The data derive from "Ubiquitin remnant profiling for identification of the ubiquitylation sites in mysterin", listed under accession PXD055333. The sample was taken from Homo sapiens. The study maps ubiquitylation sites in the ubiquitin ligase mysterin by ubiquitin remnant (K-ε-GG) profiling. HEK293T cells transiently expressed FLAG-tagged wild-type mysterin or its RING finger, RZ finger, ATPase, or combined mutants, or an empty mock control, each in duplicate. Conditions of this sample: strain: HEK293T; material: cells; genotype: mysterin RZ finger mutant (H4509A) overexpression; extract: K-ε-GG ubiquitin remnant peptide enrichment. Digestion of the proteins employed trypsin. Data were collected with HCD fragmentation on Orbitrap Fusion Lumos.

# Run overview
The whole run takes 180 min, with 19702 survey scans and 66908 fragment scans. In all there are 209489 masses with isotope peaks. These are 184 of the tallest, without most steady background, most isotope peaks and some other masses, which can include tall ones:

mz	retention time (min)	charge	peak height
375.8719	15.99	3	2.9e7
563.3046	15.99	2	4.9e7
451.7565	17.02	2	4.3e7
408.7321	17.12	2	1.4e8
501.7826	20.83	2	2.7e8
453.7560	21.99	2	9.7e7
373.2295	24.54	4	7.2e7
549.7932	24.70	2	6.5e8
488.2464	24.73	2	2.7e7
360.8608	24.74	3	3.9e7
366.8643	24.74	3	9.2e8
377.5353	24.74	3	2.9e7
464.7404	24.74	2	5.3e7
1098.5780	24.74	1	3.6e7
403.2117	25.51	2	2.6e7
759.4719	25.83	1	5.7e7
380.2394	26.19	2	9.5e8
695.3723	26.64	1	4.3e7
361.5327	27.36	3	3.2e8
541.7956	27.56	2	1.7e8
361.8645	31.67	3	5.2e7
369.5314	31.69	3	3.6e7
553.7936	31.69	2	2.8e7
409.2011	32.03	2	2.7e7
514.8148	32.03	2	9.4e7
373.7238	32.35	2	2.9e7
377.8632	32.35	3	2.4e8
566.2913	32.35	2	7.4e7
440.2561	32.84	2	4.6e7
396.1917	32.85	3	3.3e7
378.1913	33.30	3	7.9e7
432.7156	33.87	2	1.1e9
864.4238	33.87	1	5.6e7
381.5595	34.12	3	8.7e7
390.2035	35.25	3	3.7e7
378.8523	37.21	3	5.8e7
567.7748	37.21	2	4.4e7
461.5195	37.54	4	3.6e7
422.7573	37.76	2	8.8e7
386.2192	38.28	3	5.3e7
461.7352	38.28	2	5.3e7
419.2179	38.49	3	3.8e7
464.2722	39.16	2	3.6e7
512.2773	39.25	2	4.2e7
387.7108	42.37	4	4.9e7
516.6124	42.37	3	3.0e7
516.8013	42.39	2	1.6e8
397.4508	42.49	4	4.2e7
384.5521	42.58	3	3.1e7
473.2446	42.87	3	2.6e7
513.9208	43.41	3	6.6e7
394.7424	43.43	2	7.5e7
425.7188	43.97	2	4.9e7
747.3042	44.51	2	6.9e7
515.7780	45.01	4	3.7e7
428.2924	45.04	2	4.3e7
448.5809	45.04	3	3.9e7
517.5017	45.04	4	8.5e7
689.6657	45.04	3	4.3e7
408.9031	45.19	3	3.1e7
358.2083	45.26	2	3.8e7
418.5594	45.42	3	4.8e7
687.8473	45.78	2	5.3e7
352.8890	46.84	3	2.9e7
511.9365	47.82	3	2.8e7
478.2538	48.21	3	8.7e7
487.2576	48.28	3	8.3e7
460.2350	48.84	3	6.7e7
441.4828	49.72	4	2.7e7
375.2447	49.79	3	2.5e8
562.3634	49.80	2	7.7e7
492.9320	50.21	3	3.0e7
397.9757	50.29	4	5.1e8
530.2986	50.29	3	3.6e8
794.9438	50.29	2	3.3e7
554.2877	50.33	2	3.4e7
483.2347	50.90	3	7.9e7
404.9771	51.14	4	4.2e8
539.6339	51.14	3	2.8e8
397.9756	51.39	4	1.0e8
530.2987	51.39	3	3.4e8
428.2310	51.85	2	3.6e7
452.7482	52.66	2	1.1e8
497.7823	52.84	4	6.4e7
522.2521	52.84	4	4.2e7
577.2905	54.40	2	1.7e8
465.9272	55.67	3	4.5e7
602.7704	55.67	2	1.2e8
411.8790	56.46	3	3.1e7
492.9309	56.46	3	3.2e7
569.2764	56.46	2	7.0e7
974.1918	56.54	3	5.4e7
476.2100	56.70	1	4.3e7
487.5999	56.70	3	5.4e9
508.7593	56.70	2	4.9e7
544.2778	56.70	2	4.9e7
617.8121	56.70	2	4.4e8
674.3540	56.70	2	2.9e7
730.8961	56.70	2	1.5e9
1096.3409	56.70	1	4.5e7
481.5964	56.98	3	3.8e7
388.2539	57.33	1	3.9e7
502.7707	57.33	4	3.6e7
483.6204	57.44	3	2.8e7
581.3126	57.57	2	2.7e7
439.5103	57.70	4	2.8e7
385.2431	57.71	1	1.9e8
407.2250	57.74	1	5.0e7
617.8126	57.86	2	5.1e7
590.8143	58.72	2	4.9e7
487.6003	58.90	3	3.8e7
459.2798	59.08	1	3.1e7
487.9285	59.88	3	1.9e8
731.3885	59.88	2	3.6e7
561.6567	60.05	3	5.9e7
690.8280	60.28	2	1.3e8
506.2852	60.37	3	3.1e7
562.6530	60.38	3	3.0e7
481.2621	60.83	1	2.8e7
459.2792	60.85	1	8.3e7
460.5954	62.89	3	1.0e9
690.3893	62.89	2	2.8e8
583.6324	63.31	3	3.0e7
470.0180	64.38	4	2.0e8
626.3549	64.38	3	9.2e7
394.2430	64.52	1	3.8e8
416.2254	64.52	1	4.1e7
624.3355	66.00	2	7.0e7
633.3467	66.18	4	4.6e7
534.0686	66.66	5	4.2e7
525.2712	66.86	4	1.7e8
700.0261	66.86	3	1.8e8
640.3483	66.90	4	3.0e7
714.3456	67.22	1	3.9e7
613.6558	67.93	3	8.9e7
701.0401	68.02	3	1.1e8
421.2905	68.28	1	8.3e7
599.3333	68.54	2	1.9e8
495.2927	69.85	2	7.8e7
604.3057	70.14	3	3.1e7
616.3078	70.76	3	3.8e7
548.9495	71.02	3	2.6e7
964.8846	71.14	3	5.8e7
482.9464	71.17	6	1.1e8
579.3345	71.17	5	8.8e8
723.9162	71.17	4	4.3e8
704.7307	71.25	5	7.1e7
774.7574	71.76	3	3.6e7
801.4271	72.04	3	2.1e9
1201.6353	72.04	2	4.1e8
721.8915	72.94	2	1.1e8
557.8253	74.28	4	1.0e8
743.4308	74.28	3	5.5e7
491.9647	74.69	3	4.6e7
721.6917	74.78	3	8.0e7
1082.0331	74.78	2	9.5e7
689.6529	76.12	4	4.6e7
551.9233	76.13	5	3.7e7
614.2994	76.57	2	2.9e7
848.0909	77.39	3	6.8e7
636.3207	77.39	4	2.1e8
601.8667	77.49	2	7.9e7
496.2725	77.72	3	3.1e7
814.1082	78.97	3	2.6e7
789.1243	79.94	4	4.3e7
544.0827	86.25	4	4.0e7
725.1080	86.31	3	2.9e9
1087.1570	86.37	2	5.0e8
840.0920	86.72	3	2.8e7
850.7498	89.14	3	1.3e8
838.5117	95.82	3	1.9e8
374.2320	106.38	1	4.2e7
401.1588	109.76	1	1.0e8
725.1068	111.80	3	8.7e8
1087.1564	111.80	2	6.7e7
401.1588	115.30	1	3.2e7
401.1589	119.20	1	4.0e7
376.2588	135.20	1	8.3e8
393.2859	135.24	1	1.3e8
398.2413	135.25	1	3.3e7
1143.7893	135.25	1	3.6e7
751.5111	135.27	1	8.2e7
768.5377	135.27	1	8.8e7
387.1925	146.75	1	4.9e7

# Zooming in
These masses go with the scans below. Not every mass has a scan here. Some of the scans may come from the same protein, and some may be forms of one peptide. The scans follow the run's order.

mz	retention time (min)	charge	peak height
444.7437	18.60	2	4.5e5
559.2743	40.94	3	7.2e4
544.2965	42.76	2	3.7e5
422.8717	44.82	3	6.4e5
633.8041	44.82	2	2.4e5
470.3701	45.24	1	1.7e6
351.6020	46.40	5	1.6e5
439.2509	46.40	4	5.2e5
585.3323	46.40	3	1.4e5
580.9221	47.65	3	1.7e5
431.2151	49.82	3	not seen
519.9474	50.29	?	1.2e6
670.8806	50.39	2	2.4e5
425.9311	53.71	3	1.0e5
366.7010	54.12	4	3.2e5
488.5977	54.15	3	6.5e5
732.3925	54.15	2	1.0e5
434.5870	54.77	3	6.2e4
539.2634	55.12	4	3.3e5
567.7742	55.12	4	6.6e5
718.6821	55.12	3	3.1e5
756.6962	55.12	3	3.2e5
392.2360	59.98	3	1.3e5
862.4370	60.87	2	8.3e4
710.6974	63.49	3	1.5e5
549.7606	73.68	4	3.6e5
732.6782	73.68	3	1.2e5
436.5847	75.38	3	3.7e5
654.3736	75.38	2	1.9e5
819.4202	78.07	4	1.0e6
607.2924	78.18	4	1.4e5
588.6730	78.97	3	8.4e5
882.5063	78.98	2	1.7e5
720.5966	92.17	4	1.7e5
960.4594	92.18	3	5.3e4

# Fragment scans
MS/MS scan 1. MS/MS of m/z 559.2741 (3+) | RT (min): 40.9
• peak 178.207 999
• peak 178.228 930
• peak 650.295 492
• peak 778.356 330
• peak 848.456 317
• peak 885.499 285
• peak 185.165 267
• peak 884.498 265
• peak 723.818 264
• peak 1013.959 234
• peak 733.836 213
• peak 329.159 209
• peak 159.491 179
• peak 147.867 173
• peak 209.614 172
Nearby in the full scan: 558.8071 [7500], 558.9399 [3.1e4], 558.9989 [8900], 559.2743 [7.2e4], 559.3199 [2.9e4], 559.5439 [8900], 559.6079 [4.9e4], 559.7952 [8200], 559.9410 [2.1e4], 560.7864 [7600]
Proposed peptides:
1. VLQK(gg)DAEQESQMR, 0.60
Source protein: Guided entry of tail-anchored proteins factor 1 (GET1, O00258), if the peptide is right
Peak labels: a2 185.17, y5 650.30, y11-NH3++ 723.82, y6 778.36

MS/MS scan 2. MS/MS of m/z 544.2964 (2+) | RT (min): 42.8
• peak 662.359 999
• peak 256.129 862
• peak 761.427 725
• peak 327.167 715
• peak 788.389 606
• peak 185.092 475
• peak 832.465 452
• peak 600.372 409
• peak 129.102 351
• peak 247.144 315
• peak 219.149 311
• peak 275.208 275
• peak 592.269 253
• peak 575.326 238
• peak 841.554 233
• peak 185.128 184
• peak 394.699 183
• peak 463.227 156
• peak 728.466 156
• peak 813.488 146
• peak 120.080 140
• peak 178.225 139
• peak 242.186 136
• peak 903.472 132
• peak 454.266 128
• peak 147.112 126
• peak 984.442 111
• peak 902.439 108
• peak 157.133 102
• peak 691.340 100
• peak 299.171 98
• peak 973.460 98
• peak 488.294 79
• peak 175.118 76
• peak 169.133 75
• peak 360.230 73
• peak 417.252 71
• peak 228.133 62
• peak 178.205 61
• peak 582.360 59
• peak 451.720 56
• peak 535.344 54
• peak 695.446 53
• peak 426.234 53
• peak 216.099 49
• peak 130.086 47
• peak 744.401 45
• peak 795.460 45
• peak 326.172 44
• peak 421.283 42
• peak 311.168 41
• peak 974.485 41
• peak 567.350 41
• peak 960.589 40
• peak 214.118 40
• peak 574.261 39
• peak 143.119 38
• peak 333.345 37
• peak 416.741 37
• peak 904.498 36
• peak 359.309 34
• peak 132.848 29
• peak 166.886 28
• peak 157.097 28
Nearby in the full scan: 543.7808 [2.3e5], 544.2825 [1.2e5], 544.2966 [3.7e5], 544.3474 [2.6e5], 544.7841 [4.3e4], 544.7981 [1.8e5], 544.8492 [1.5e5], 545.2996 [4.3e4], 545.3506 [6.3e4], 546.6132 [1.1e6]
Proposed peptides:
1. (ac)-AAAAVSSAK(gg)R, 0.99
Source protein: 5-formyltetrahydrofolate cyclo-ligase (MTHFS, P49914)
Peak labels: a2 157.10, y1 175.12, b2 185.09, AAA internal 214.12, a3 228.13, b3 256.13, b4 327.17, y2 417.25, b5 426.23, y3 488.29, y4 575.33, y5 662.36, y6-NH3 744.40, y6 761.43, y7 832.47
Probable second peptide in the scan: IANPVEGSSGR, 2+, precursor 543.78. Ions: b2 185.13, b3 299.17, y5 463.23, y6 592.27, y7 691.34, y8 788.39, y9 902.44

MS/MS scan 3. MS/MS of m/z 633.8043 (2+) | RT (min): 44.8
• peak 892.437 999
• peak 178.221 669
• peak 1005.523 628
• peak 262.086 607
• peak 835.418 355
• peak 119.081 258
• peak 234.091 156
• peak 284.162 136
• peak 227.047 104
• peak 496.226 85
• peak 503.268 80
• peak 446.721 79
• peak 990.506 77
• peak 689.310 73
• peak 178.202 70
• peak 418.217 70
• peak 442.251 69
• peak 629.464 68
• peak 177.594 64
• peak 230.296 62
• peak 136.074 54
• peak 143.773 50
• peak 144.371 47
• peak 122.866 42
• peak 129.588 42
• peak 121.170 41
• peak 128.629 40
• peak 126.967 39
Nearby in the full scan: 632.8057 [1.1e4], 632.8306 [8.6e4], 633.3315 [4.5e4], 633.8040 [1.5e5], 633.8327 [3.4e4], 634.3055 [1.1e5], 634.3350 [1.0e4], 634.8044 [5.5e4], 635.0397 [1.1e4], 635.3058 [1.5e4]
Proposed peptides:
1. TC(cam)LGPK(gg)SMMK, 0.85
Source protein: T-complex protein 1 subunit gamma (CCT3, P49368)
Peak labels: a2 234.09, b2 262.09, y6++ 418.22, y7++ 446.72, y4 496.23, y8++ 503.27, PK(gg)SMM internal 689.31, y6 835.42, y7 892.44, y8 1005.52

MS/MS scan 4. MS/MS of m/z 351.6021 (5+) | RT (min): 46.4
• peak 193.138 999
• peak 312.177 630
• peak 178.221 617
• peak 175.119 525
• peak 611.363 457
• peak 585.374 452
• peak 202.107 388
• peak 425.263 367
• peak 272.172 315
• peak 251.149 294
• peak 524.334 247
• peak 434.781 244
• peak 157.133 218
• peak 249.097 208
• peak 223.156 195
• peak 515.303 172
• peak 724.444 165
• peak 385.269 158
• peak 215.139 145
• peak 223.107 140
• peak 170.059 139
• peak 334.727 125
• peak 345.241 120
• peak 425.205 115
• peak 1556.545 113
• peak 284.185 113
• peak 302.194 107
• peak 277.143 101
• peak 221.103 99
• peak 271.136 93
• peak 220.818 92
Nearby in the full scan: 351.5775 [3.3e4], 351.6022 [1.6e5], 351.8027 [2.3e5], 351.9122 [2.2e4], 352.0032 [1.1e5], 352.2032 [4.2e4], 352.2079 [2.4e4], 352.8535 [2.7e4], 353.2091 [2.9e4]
Proposed peptides:
1. ALEHLHSK(gg)LSVIHR, 0.90
Source protein: Dual specificity mitogen-activated protein kinase kinase 3 (MAP2K3, P46734) (or a close relative)
Peak labels: a2 157.13, y1 175.12, y2 312.18, y3 425.26, y4 524.33, y5 611.36, y6 724.44

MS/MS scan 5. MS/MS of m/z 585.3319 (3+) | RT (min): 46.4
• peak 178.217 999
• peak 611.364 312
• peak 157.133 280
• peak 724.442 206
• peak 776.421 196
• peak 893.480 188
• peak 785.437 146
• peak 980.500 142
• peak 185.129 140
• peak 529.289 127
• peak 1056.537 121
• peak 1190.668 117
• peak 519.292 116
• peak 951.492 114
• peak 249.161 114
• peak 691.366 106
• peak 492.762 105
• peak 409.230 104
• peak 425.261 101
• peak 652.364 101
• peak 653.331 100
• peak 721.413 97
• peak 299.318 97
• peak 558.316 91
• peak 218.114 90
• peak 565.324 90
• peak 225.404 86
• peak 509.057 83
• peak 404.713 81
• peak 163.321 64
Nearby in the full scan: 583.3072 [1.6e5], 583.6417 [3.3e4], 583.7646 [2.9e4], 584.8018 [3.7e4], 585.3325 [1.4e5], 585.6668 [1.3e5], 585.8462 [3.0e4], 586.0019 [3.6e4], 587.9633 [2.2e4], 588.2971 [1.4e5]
The same neutral mass as scan 4, at another charge and at about the same time. The peaks in common include that scan's y3, y5 and y6.
Proposed peptides:
1. ALEHLHSK(gg)LSVIHR, 0.90
Source protein: Dual specificity mitogen-activated protein kinase kinase 3 (MAP2K3, P46734) (or a close relative)
Peak labels: a2 157.13, b2 185.13, y3 425.26, y5 611.36, y6 724.44, y12-H2O++ 776.42, y12++ 785.44, y9 1190.67

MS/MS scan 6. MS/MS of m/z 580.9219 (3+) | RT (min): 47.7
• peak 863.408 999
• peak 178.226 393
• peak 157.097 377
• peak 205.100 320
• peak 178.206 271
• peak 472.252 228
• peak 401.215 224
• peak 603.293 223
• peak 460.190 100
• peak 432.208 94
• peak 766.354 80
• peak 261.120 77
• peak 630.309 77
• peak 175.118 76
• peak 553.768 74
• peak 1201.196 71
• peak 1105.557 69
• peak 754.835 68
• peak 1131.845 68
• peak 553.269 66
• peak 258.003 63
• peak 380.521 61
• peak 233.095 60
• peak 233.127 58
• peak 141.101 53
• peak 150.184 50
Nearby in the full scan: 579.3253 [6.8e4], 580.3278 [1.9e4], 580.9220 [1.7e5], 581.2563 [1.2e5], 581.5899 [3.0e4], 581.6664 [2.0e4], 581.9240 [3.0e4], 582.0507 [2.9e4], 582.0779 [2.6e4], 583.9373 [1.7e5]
Proposed peptides:
1. TMDAGC(cam)K(gg)PYMAPER, 0.99
Source protein: Dual specificity mitogen-activated protein kinase kinase 3 (MAP2K3, P46734)
Peak labels: y1 175.12, a2 205.10, b2 233.10, y3 401.22, y7++ 432.21, y4 472.25, y5 603.29, y12++ 754.84, y6 766.35, y7 863.41, y8 1105.56

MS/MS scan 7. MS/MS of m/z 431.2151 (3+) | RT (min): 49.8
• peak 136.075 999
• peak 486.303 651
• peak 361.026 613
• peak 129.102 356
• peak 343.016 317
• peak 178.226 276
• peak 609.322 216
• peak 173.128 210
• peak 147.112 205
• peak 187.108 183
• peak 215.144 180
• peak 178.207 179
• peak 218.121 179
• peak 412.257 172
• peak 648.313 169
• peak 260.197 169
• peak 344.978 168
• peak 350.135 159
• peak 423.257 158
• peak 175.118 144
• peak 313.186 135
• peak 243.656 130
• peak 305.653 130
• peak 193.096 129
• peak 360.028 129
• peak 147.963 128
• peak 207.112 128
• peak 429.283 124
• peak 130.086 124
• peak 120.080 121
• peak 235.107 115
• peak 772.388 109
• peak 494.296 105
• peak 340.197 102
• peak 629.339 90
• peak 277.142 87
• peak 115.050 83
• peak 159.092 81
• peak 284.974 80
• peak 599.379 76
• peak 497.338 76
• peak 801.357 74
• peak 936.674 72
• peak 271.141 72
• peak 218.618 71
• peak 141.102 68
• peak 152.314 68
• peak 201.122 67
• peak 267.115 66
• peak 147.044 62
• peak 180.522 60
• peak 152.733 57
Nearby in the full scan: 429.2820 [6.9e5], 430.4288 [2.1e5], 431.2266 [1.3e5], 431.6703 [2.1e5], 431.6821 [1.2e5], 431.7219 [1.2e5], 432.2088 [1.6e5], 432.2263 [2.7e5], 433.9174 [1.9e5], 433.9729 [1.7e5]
Proposed peptides:
1. GK(gg)GYYDAYLK, 0.99
Source protein: 5-formyltetrahydrofolate cyclo-ligase (MTHFS, P49914)
Peak labels: y1-H2O 129.10, y1-NH3 130.09, imm(Y) 136.08, y1 147.11, y2 260.20, YDA internal 350.14, y3 423.26, y4 494.30, y5 609.32, y6 772.39

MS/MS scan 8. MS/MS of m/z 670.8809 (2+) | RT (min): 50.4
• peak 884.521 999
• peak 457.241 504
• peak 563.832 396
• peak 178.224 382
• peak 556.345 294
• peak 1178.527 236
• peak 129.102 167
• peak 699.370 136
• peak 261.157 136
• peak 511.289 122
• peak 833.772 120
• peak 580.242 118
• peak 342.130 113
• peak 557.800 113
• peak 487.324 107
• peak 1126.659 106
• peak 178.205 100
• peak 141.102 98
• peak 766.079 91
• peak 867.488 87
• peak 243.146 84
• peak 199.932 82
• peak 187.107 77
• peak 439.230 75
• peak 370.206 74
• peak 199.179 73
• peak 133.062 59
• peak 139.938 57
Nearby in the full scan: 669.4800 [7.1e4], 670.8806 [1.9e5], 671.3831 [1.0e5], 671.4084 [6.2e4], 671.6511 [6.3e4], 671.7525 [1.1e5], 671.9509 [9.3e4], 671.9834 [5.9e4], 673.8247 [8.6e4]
Proposed peptides:
1. DVK(gg)PSNVLINK, 0.90
Source protein: Dual specificity mitogen-activated protein kinase kinase 3 (MAP2K3, P46734)
Peak labels: y1-H2O 129.10, a2 187.11, y2-H2O 243.15, y2 261.16, b3-H2O 439.23, b3 457.24, y4 487.32, PSNVL internal 511.29, y9++ 563.83, y8-NH3 867.49, y8 884.52, y9 1126.66

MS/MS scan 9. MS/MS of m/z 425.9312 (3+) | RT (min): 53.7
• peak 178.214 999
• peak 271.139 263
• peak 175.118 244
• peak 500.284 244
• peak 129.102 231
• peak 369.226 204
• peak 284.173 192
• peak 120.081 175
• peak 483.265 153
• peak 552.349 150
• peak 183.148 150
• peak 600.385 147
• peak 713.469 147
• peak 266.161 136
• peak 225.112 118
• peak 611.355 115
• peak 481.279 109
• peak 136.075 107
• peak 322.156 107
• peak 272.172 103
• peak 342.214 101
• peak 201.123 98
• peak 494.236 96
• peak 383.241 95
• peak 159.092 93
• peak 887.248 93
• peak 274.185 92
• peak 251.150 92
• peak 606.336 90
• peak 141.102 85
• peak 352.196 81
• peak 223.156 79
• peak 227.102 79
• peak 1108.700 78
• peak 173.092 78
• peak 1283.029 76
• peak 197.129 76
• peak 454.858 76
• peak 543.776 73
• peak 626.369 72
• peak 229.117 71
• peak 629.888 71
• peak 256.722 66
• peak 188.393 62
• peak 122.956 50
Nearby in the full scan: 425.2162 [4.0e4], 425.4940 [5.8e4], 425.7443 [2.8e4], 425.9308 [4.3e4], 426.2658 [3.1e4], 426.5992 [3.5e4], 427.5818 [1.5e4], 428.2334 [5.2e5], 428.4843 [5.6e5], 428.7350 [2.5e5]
Proposed peptides:
1. VK(gg)PIIDLVHK, 0.90
Source protein: Nucleoporin NUP188 (NUP188, Q5SRE5)
Peak labels: y1-H2O 129.10, y2-H2O 266.16, y2 284.17, b2 342.21, y3 383.24, b4 552.35, y5 611.36

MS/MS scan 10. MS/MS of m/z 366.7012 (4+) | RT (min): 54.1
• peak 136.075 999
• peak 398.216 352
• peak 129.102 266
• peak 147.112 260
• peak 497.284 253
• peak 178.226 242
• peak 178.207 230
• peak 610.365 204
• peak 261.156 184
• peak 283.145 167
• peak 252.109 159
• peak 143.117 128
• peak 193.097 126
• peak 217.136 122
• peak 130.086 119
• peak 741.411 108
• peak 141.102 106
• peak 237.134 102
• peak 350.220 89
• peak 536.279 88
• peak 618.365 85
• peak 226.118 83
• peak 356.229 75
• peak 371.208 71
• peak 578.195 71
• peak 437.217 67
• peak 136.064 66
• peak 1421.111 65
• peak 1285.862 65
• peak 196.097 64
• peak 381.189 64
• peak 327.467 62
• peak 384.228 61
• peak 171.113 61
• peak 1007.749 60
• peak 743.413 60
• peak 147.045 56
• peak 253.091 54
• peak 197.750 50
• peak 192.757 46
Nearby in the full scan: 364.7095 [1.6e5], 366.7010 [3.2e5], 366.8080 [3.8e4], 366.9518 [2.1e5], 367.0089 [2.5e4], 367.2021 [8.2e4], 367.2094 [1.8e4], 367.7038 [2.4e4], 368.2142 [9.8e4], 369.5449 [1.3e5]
Proposed peptides:
1. YFK(gg)GLMLVHNK, 0.99
Source protein: Glucosamine-6-phosphate deaminase 1 (GNPDA1, P46926)
Peak labels: y1-H2O 129.10, y1-NH3 130.09, imm(Y) 136.08, GL-CO internal 143.12, y1 147.11, GL internal 171.11, VH internal 237.13, HN internal 252.11, y2 261.16, a2 283.15, LVH internal 350.22, y6++ 371.21, y3-NH3 381.19, y3 398.22, y4 497.28, y5 610.37, y6 741.41

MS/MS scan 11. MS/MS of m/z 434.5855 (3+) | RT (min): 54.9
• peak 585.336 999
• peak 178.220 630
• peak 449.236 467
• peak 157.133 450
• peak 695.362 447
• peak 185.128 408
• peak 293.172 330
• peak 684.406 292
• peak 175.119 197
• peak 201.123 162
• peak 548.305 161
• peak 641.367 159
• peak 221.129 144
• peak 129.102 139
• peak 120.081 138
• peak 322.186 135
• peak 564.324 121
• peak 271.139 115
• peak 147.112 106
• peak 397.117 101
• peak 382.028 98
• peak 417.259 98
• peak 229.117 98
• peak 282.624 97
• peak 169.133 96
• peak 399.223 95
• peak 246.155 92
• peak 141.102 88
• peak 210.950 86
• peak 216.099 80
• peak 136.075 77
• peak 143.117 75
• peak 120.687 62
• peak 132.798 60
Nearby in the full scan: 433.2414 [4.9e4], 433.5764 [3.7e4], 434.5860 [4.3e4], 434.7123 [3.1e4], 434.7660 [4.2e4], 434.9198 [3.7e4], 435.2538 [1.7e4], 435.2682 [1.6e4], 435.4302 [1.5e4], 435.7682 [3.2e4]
Proposed peptides: not identified

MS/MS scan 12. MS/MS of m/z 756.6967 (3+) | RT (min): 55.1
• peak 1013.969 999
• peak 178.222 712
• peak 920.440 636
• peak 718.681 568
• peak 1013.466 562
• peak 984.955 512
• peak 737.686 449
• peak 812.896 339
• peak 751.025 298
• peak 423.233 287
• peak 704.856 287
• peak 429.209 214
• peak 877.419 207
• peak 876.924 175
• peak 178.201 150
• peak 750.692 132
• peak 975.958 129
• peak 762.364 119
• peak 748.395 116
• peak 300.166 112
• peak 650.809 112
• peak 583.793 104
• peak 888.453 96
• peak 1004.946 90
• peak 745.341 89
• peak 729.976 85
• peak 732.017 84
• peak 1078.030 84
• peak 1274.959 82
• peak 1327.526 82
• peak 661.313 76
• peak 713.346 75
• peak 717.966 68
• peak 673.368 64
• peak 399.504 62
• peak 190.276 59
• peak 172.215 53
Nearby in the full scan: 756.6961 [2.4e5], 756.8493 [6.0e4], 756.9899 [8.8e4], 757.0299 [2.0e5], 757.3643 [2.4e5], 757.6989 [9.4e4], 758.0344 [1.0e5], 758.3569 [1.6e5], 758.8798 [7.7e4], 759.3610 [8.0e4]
Proposed peptides:
1. K(gg)GESQTDIEITREEDFTR, 0.99
Source protein: T-complex protein 1 subunit gamma (CCT3, P49368)
Peak labels: b2 300.17, y3 423.23, b3 429.21, y9++ 583.79, y11++ 704.86, b6 745.34, precursor-H2O+++ 750.69, precursor-NH3+++ 751.03, y12++ 762.36, y13++ 812.90, y14++ 876.92, y14++ isotope 877.42, y15++ 920.44, y16-H2O++ 975.96, y16++ 984.96, y17-NH3++ 1004.95, y17++ 1013.47, y17++ isotope 1013.97

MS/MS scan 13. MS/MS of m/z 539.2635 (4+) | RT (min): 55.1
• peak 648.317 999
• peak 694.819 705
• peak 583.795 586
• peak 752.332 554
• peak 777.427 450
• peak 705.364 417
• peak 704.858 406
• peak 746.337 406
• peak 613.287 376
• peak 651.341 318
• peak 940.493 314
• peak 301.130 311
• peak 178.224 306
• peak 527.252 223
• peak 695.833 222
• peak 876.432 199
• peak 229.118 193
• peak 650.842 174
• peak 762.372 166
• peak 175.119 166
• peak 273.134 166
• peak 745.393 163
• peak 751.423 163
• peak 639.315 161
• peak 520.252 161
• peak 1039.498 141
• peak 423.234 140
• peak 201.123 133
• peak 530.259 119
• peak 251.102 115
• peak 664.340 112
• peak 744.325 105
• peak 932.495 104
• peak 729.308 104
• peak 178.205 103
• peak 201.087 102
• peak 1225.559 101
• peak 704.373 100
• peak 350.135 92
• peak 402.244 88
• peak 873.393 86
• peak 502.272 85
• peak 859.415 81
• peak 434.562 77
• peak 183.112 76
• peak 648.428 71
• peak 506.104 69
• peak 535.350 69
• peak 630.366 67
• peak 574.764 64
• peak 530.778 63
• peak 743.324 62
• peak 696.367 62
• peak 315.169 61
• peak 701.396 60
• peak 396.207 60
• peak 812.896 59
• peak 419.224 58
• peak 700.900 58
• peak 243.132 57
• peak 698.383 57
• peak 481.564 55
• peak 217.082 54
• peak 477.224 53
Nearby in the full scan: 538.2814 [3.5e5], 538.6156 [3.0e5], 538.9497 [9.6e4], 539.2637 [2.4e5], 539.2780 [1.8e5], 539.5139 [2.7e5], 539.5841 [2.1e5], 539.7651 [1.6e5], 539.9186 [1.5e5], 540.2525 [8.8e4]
Against scan 12, this peptide measures about 114.04 Da lighter. Shared peaks include that scan's y3, y9++, y11++, y12++ and y13++. Shifted by that mass: that scan's b3 to 315.17.
Proposed peptides:
1. KGESQTDIEITREEDFTR, 0.99
Source protein: T-complex protein 1 subunit gamma (CCT3, P49368)
Peak labels: y1 175.12, b3 315.17, y3 423.23, y4-H2O 520.25, y8++ 527.25, b5 530.26, y9++ 583.80, y10-H2O++ 639.32, y10++ 648.32, y11++ 704.86, y11++ isotope 705.36, b7-NH3 729.31, b7 746.34, y12++ 762.37, y13++ 812.90, b8 859.42
Probable second peptide in the scan: IDYGEYMDKNNVR, 3+, precursor 539.58. Ions: b2 229.12, y4 502.27, y5 630.37, y6 745.39, y7 876.43, y8 1039.50, y10 1225.56

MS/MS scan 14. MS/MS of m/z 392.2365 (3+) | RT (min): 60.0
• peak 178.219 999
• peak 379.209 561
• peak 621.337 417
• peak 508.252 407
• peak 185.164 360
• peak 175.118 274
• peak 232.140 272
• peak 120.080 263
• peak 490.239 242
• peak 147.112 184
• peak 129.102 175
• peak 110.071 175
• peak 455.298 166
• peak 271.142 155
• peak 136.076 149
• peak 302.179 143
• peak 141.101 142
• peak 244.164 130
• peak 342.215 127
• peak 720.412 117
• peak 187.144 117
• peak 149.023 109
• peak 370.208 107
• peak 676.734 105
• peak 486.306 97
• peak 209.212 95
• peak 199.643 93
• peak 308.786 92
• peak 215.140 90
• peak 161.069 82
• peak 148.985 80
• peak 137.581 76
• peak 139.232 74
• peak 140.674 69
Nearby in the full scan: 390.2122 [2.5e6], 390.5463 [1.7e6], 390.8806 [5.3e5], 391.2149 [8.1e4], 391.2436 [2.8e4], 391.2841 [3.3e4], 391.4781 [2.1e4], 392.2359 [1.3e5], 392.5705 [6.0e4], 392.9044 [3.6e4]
Proposed peptides:
1. LVK(gg)VLEFGR, 0.99
Source protein: Nucleolar protein 14 (NOP14, P78316)
Peak labels: imm(F) 120.08, y1 175.12, a2 185.16, y2 232.14, VK(gg) internal 342.22, y3 379.21, b3 455.30, y4-H2O 490.24, y4 508.25, y5 621.34

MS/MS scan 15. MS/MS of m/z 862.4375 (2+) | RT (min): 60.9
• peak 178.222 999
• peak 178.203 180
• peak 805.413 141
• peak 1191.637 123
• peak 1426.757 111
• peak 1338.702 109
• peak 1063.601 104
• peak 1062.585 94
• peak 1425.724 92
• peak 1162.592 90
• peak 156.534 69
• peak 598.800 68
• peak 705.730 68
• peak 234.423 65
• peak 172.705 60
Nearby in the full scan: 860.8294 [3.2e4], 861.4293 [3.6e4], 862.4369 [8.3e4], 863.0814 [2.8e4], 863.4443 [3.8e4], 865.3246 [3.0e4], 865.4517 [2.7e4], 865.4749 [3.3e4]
Proposed peptides:
1. NPSSFEGK(gg)GPLSYVK, 0.80
2. NPSSFEGKGPLSYVK(gg), 0.10
Source protein: Lathosterol oxidase (SC5D, O75845)
Peak labels, taking the likeliest candidate: y14++ 805.41, y9 1062.59, y10 1191.64, y11 1338.70, y12 1425.72

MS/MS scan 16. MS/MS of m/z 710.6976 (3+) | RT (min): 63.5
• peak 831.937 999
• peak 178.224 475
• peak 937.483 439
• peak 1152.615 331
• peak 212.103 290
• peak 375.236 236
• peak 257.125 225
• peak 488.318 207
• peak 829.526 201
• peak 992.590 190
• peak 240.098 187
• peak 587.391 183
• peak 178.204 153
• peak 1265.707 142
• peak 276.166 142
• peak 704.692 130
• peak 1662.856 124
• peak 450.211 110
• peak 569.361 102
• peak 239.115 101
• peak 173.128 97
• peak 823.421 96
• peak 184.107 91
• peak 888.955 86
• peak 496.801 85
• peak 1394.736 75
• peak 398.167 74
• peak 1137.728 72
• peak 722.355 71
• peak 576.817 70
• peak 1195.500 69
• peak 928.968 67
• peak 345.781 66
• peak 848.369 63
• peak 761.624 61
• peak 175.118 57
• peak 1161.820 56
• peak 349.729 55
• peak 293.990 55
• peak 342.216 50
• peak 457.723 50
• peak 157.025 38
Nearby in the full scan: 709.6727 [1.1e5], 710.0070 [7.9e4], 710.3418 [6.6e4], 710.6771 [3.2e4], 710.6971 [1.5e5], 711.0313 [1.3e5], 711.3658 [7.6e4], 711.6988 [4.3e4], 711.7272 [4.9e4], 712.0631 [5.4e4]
Proposed peptides:
1. QQPNPGNELC(cam)YK(gg)VIVTR, 0.99
Source protein: Tubulin--tyrosine ligase-like protein 12 (TTLL12, Q14166)
Peak labels: y1 175.12, PN-CO internal 184.11, PN internal 212.10, b2-H2O 239.12, b2-NH3 240.10, b2 257.13, y2 276.17, K(gg)V internal 342.22, y3 375.24, PGNE internal 398.17, b4-H2O 450.21, y4 488.32, y7++ 496.80, y8++ 576.82, y5 587.39, precursor-H2O+++ 704.69, y13-NH3++ 823.42, y6 829.53, y13++ 831.94, y14++ 888.96, y15-NH3++ 928.97, y15++ 937.48, y7 992.59, y8 1152.62, y9 1265.71, y10 1394.74, y13 1662.86

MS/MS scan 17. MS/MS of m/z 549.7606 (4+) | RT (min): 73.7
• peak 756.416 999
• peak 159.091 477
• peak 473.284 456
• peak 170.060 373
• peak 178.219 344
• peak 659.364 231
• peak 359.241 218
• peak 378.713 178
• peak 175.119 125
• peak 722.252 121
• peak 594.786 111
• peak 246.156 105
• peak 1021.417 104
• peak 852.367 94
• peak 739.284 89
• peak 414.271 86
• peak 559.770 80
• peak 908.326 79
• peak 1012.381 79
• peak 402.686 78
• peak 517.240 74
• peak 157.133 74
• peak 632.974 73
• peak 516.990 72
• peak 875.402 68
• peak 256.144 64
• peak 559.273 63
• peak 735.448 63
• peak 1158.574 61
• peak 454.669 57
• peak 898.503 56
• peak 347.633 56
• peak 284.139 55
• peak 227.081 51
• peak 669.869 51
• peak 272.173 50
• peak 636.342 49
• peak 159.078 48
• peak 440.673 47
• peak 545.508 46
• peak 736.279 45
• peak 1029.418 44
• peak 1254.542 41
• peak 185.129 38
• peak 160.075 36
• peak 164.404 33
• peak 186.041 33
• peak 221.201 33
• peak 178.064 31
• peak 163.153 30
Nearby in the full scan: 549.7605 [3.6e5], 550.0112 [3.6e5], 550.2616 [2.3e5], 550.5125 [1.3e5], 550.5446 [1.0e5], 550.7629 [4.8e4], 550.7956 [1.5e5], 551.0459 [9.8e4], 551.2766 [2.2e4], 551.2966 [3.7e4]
Proposed peptides:
1. WGEDNHWIC(cam)K(gg)PWNLAR, 0.99
Source protein: Tubulin--tyrosine ligase-like protein 12 (TTLL12, Q14166)
Peak labels: LA-CO internal 157.13, imm(W) 159.09, y1 175.12, LA internal 185.13, y2 246.16, PW-CO internal 256.14, PW internal 284.14, y3 359.24, y6++ 378.71, b7-NH3++ 454.67, y4 473.28, precursor-NH3++++ 545.51, y9++ 636.34, y5 659.36, b6-NH3 722.25, b6 739.28, y6 756.42, b7-NH3 908.33, b8-NH3 1021.42

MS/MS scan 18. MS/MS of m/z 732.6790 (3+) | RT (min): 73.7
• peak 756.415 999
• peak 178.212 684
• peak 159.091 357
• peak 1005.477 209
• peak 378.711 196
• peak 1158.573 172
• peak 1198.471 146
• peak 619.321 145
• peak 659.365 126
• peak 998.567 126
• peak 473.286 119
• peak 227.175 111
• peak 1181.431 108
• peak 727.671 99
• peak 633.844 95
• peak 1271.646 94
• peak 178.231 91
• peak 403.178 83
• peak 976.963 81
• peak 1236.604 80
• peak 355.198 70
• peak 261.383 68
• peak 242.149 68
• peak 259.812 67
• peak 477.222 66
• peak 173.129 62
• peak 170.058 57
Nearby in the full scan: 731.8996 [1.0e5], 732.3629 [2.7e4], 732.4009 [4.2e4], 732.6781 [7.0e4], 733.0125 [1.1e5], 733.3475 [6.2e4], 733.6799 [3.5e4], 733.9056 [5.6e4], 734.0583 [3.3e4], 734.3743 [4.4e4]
The same neutral mass as scan 17, in a different charge state and at about the same time. The peaks in common include that scan's y4, y5, y6 and y6++.
Proposed peptides:
1. WGEDNHWIC(cam)K(gg)PWNLAR, 0.99
Source protein: Tubulin--tyrosine ligase-like protein 12 (TTLL12, Q14166)
Peak labels: imm(W) 159.09, y6++ 378.71, C(cam)K(gg) internal 403.18, y4 473.29, y5 659.37, y6 756.42, y14++ 976.96, y7 998.57, y15++ 1005.48, y8 1158.57, b9-NH3 1181.43, b9 1198.47, y9 1271.65

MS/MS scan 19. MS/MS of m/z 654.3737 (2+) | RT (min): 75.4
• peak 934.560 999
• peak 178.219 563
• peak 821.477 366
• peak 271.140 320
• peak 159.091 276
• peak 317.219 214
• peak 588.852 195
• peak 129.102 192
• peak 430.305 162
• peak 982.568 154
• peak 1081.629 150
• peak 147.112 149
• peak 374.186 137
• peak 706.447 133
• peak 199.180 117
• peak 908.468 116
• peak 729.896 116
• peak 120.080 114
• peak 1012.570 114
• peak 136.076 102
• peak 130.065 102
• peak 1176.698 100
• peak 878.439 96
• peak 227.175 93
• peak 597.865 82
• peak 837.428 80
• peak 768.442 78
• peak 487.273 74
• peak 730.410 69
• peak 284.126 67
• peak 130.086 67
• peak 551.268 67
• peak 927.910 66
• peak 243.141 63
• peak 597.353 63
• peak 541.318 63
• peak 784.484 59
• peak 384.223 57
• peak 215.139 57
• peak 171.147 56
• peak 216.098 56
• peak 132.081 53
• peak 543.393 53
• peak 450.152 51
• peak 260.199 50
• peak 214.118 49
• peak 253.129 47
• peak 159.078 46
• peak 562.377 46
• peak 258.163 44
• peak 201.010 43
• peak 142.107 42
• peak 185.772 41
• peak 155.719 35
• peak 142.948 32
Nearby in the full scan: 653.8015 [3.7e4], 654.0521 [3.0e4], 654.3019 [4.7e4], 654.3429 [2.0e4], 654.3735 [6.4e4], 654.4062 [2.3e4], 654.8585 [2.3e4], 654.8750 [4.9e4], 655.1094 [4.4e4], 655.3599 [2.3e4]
Proposed peptides:
1. MK(gg)LDYILGLK, 0.99
Source protein: Small ribosomal subunit protein uS4 (RPS9, P46781)
Peak labels: y1-H2O 129.10, y1-NH3 130.09, imm(Y) 136.08, y1 147.11, IL-CO internal 199.18, IL internal 227.18, y2 260.20, y3 317.22, b2 374.19, y4 430.31, b3 487.27, y5 543.39, y9++ 588.85, y6 706.45, y7 821.48, b6 878.44, y8 934.56, y9 1176.70

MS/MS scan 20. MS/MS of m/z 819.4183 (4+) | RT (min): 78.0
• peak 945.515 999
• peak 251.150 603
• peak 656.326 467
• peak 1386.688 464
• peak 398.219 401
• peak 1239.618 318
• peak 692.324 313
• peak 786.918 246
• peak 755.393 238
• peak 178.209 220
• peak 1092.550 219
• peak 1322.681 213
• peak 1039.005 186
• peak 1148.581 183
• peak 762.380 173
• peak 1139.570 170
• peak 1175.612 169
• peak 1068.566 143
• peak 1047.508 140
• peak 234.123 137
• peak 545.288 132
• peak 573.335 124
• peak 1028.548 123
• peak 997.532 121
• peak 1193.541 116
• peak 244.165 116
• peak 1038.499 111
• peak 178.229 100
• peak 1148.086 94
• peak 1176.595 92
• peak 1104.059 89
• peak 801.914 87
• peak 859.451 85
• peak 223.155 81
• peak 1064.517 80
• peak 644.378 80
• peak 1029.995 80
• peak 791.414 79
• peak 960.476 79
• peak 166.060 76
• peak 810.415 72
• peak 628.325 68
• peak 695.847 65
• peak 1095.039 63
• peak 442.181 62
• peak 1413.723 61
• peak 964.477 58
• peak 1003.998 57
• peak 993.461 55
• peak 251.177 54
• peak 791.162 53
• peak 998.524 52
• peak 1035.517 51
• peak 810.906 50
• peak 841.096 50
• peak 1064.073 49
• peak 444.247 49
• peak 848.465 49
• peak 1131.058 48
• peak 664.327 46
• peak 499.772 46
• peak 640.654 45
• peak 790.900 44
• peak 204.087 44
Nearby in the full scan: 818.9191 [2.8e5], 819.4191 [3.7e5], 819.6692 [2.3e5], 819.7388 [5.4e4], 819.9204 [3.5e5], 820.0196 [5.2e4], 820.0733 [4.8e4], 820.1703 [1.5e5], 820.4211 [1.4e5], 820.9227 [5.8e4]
Proposed peptides:
1. PEEMDKPLISLHLVDSDSSLAK(gg)VPDEAPK, 0.90
Source protein: Metalloreductase STEAP3 (STEAP3, Q658P3)
Peak labels: y2 244.17, y4 444.25, b17+++ 640.65, y6 656.33, b12++ 695.85, y7 755.39, b15++ 859.45, b17++ 960.48, y8 997.53, b18++ 1004.00, b9-H2O 1035.52, b19-H2O++ 1038.50, b19-NH3++ 1039.01, b19++ 1047.51, y9 1068.57, b20-H2O++ 1095.04, b20++ 1104.06, b21-NH3++ 1131.06, b21++ 1139.57

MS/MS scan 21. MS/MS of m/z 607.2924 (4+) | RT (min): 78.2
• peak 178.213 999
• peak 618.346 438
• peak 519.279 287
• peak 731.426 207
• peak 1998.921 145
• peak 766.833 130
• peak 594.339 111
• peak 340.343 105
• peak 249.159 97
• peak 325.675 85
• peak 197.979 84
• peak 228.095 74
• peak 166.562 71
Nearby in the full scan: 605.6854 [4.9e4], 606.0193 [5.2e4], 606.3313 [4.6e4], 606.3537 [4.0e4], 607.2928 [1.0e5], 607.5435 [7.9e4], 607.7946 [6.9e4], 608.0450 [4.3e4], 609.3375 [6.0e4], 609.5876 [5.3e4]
Proposed peptides:
1. EGHVK(gg)MC(cam)DFGISGYLVDSVAK, 0.60
Source protein: Dual specificity mitogen-activated protein kinase kinase 3 (MAP2K3, P46734), if the peptide is right
Peak labels: y5 519.28, y6 618.35, y7 731.43, b13++ 766.83

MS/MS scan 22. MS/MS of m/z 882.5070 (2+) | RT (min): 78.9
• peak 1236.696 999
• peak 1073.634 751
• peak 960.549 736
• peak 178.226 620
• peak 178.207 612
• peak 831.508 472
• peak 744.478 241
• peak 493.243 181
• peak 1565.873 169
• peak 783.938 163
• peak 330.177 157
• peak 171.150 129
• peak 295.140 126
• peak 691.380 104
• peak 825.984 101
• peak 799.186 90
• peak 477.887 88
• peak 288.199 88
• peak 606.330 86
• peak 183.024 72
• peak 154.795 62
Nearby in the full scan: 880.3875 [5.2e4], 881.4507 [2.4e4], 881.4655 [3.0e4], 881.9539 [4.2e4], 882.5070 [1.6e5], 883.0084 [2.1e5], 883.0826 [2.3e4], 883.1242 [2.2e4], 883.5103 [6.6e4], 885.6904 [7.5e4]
Proposed peptides:
1. VVSK(gg)YIESPVLFLR, 0.99
Source protein: Tubulin--tyrosine ligase-like protein 12 (TTLL12, Q14166)
Peak labels: a2 171.15, y2 288.20, SK(gg) internal 330.18, SK(gg)Y internal 493.24, b5 691.38, y6 744.48, y7 831.51, y8 960.55, y9 1073.63, y10 1236.70, y12 1565.87

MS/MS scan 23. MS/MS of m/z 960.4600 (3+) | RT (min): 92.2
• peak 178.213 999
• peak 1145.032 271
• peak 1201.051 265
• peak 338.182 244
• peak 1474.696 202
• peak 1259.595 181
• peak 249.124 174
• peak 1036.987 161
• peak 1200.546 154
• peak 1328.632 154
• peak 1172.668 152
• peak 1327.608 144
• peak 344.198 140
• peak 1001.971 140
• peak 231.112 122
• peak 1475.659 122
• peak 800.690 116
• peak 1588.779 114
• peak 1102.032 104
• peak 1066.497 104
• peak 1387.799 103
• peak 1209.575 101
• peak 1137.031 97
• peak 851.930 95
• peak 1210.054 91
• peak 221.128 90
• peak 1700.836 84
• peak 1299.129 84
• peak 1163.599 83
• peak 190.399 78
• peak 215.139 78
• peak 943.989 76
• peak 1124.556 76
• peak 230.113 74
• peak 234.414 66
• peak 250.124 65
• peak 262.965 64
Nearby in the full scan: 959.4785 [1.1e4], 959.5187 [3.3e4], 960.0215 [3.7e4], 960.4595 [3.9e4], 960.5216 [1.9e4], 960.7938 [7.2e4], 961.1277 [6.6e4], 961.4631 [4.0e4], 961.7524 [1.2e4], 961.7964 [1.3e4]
Proposed peptides:
1. FTLTQSEADADILFNFSHFK(gg)DYR, 0.90
Source protein: Tubulin--tyrosine ligase-like protein 12 (TTLL12, Q14166)
Peak labels: a2 221.13, b2-H2O 231.11, b2 249.12, y2 338.18, b3-H2O 344.20, y16++ 1036.99, y7 1066.50, y18++ 1145.03, y19-NH3++ 1200.55, y19-NH3++ isotope 1201.05, y20++ 1259.60, y9 1327.61, y10 1474.70, y12 1700.84

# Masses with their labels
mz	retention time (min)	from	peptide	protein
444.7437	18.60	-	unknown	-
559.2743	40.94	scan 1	VLQK(gg)DAEQESQMR (uncertain)	GET1, if the peptide is right
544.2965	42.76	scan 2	(ac)-AAAAVSSAK(gg)R	MTHFS
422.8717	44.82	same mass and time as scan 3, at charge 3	TC(cam)LGPK(gg)SMMK	CCT3
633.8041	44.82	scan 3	TC(cam)LGPK(gg)SMMK	CCT3
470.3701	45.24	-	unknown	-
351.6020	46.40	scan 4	ALEHLHSK(gg)LSVIHR	MAP2K3 (or a close relative)
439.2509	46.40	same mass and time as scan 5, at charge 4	ALEHLHSK(gg)LSVIHR	MAP2K3 (or a close relative)
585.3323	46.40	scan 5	ALEHLHSK(gg)LSVIHR	MAP2K3 (or a close relative)
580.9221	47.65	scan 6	TMDAGC(cam)K(gg)PYMAPER	MAP2K3
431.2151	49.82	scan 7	GK(gg)GYYDAYLK	MTHFS
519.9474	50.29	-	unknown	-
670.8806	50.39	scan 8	DVK(gg)PSNVLINK	MAP2K3
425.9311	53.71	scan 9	VK(gg)PIIDLVHK	NUP188
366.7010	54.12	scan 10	YFK(gg)GLMLVHNK	GNPDA1
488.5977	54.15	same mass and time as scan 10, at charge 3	YFK(gg)GLMLVHNK	GNPDA1
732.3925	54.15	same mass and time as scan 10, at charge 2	YFK(gg)GLMLVHNK	GNPDA1
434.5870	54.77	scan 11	unknown	-
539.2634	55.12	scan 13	KGESQTDIEITREEDFTR	CCT3
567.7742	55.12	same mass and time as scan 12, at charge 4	K(gg)GESQTDIEITREEDFTR	CCT3
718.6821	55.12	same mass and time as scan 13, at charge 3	KGESQTDIEITREEDFTR	CCT3
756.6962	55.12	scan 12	K(gg)GESQTDIEITREEDFTR	CCT3
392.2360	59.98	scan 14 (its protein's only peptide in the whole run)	LVK(gg)VLEFGR	NOP14 (rests on one peptide)
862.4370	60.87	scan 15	NPSSFEGK(gg)GPLSYVK (site uncertain)	SC5D
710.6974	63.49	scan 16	QQPNPGNELC(cam)YK(gg)VIVTR	TTLL12
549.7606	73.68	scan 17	WGEDNHWIC(cam)K(gg)PWNLAR	TTLL12
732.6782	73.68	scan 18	WGEDNHWIC(cam)K(gg)PWNLAR	TTLL12
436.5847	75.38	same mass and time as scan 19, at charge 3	MK(gg)LDYILGLK	RPS9
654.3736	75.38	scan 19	MK(gg)LDYILGLK	RPS9
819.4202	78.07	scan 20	PEEMDKPLISLHLVDSDSSLAK(gg)VPDEAPK	STEAP3
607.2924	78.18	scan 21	EGHVK(gg)MC(cam)DFGISGYLVDSVAK (uncertain)	MAP2K3, if the peptide is right
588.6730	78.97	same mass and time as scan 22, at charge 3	VVSK(gg)YIESPVLFLR	TTLL12
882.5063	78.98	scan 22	VVSK(gg)YIESPVLFLR	TTLL12
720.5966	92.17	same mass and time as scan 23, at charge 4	FTLTQSEADADILFNFSHFK(gg)DYR	TTLL12
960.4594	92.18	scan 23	FTLTQSEADADILFNFSHFK(gg)DYR	TTLL12

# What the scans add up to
- Scans 2 and 7: 2 peptides of 5-formyltetrahydrofolate cyclo-ligase (MTHFS, P49914). These scans cover residues 2-11 and 149-158 of its 203 residues.
- Scans 3, 12 and 13: 2 peptides of T-complex protein 1 subunit gamma (CCT3, P49368). These scans cover residues 39-48 and 249-266 of its 545 residues.
- Scans 4, 5, 6 and 8: 3 peptides of Dual specificity mitogen-activated protein kinase kinase 3 (MAP2K3, P46734). These scans cover residues 176-200 and 222-235 of its 347 residues. 1 of the peptides could also come from a close relative. Scan 21 may belong here too.
- Scans 16, 17, 18, 22 and 23: 4 peptides of Tubulin--tyrosine ligase-like protein 12 (TTLL12, Q14166). These scans cover residues 89-105, 323-345, 410-425 and 448-461 of its 644 residues.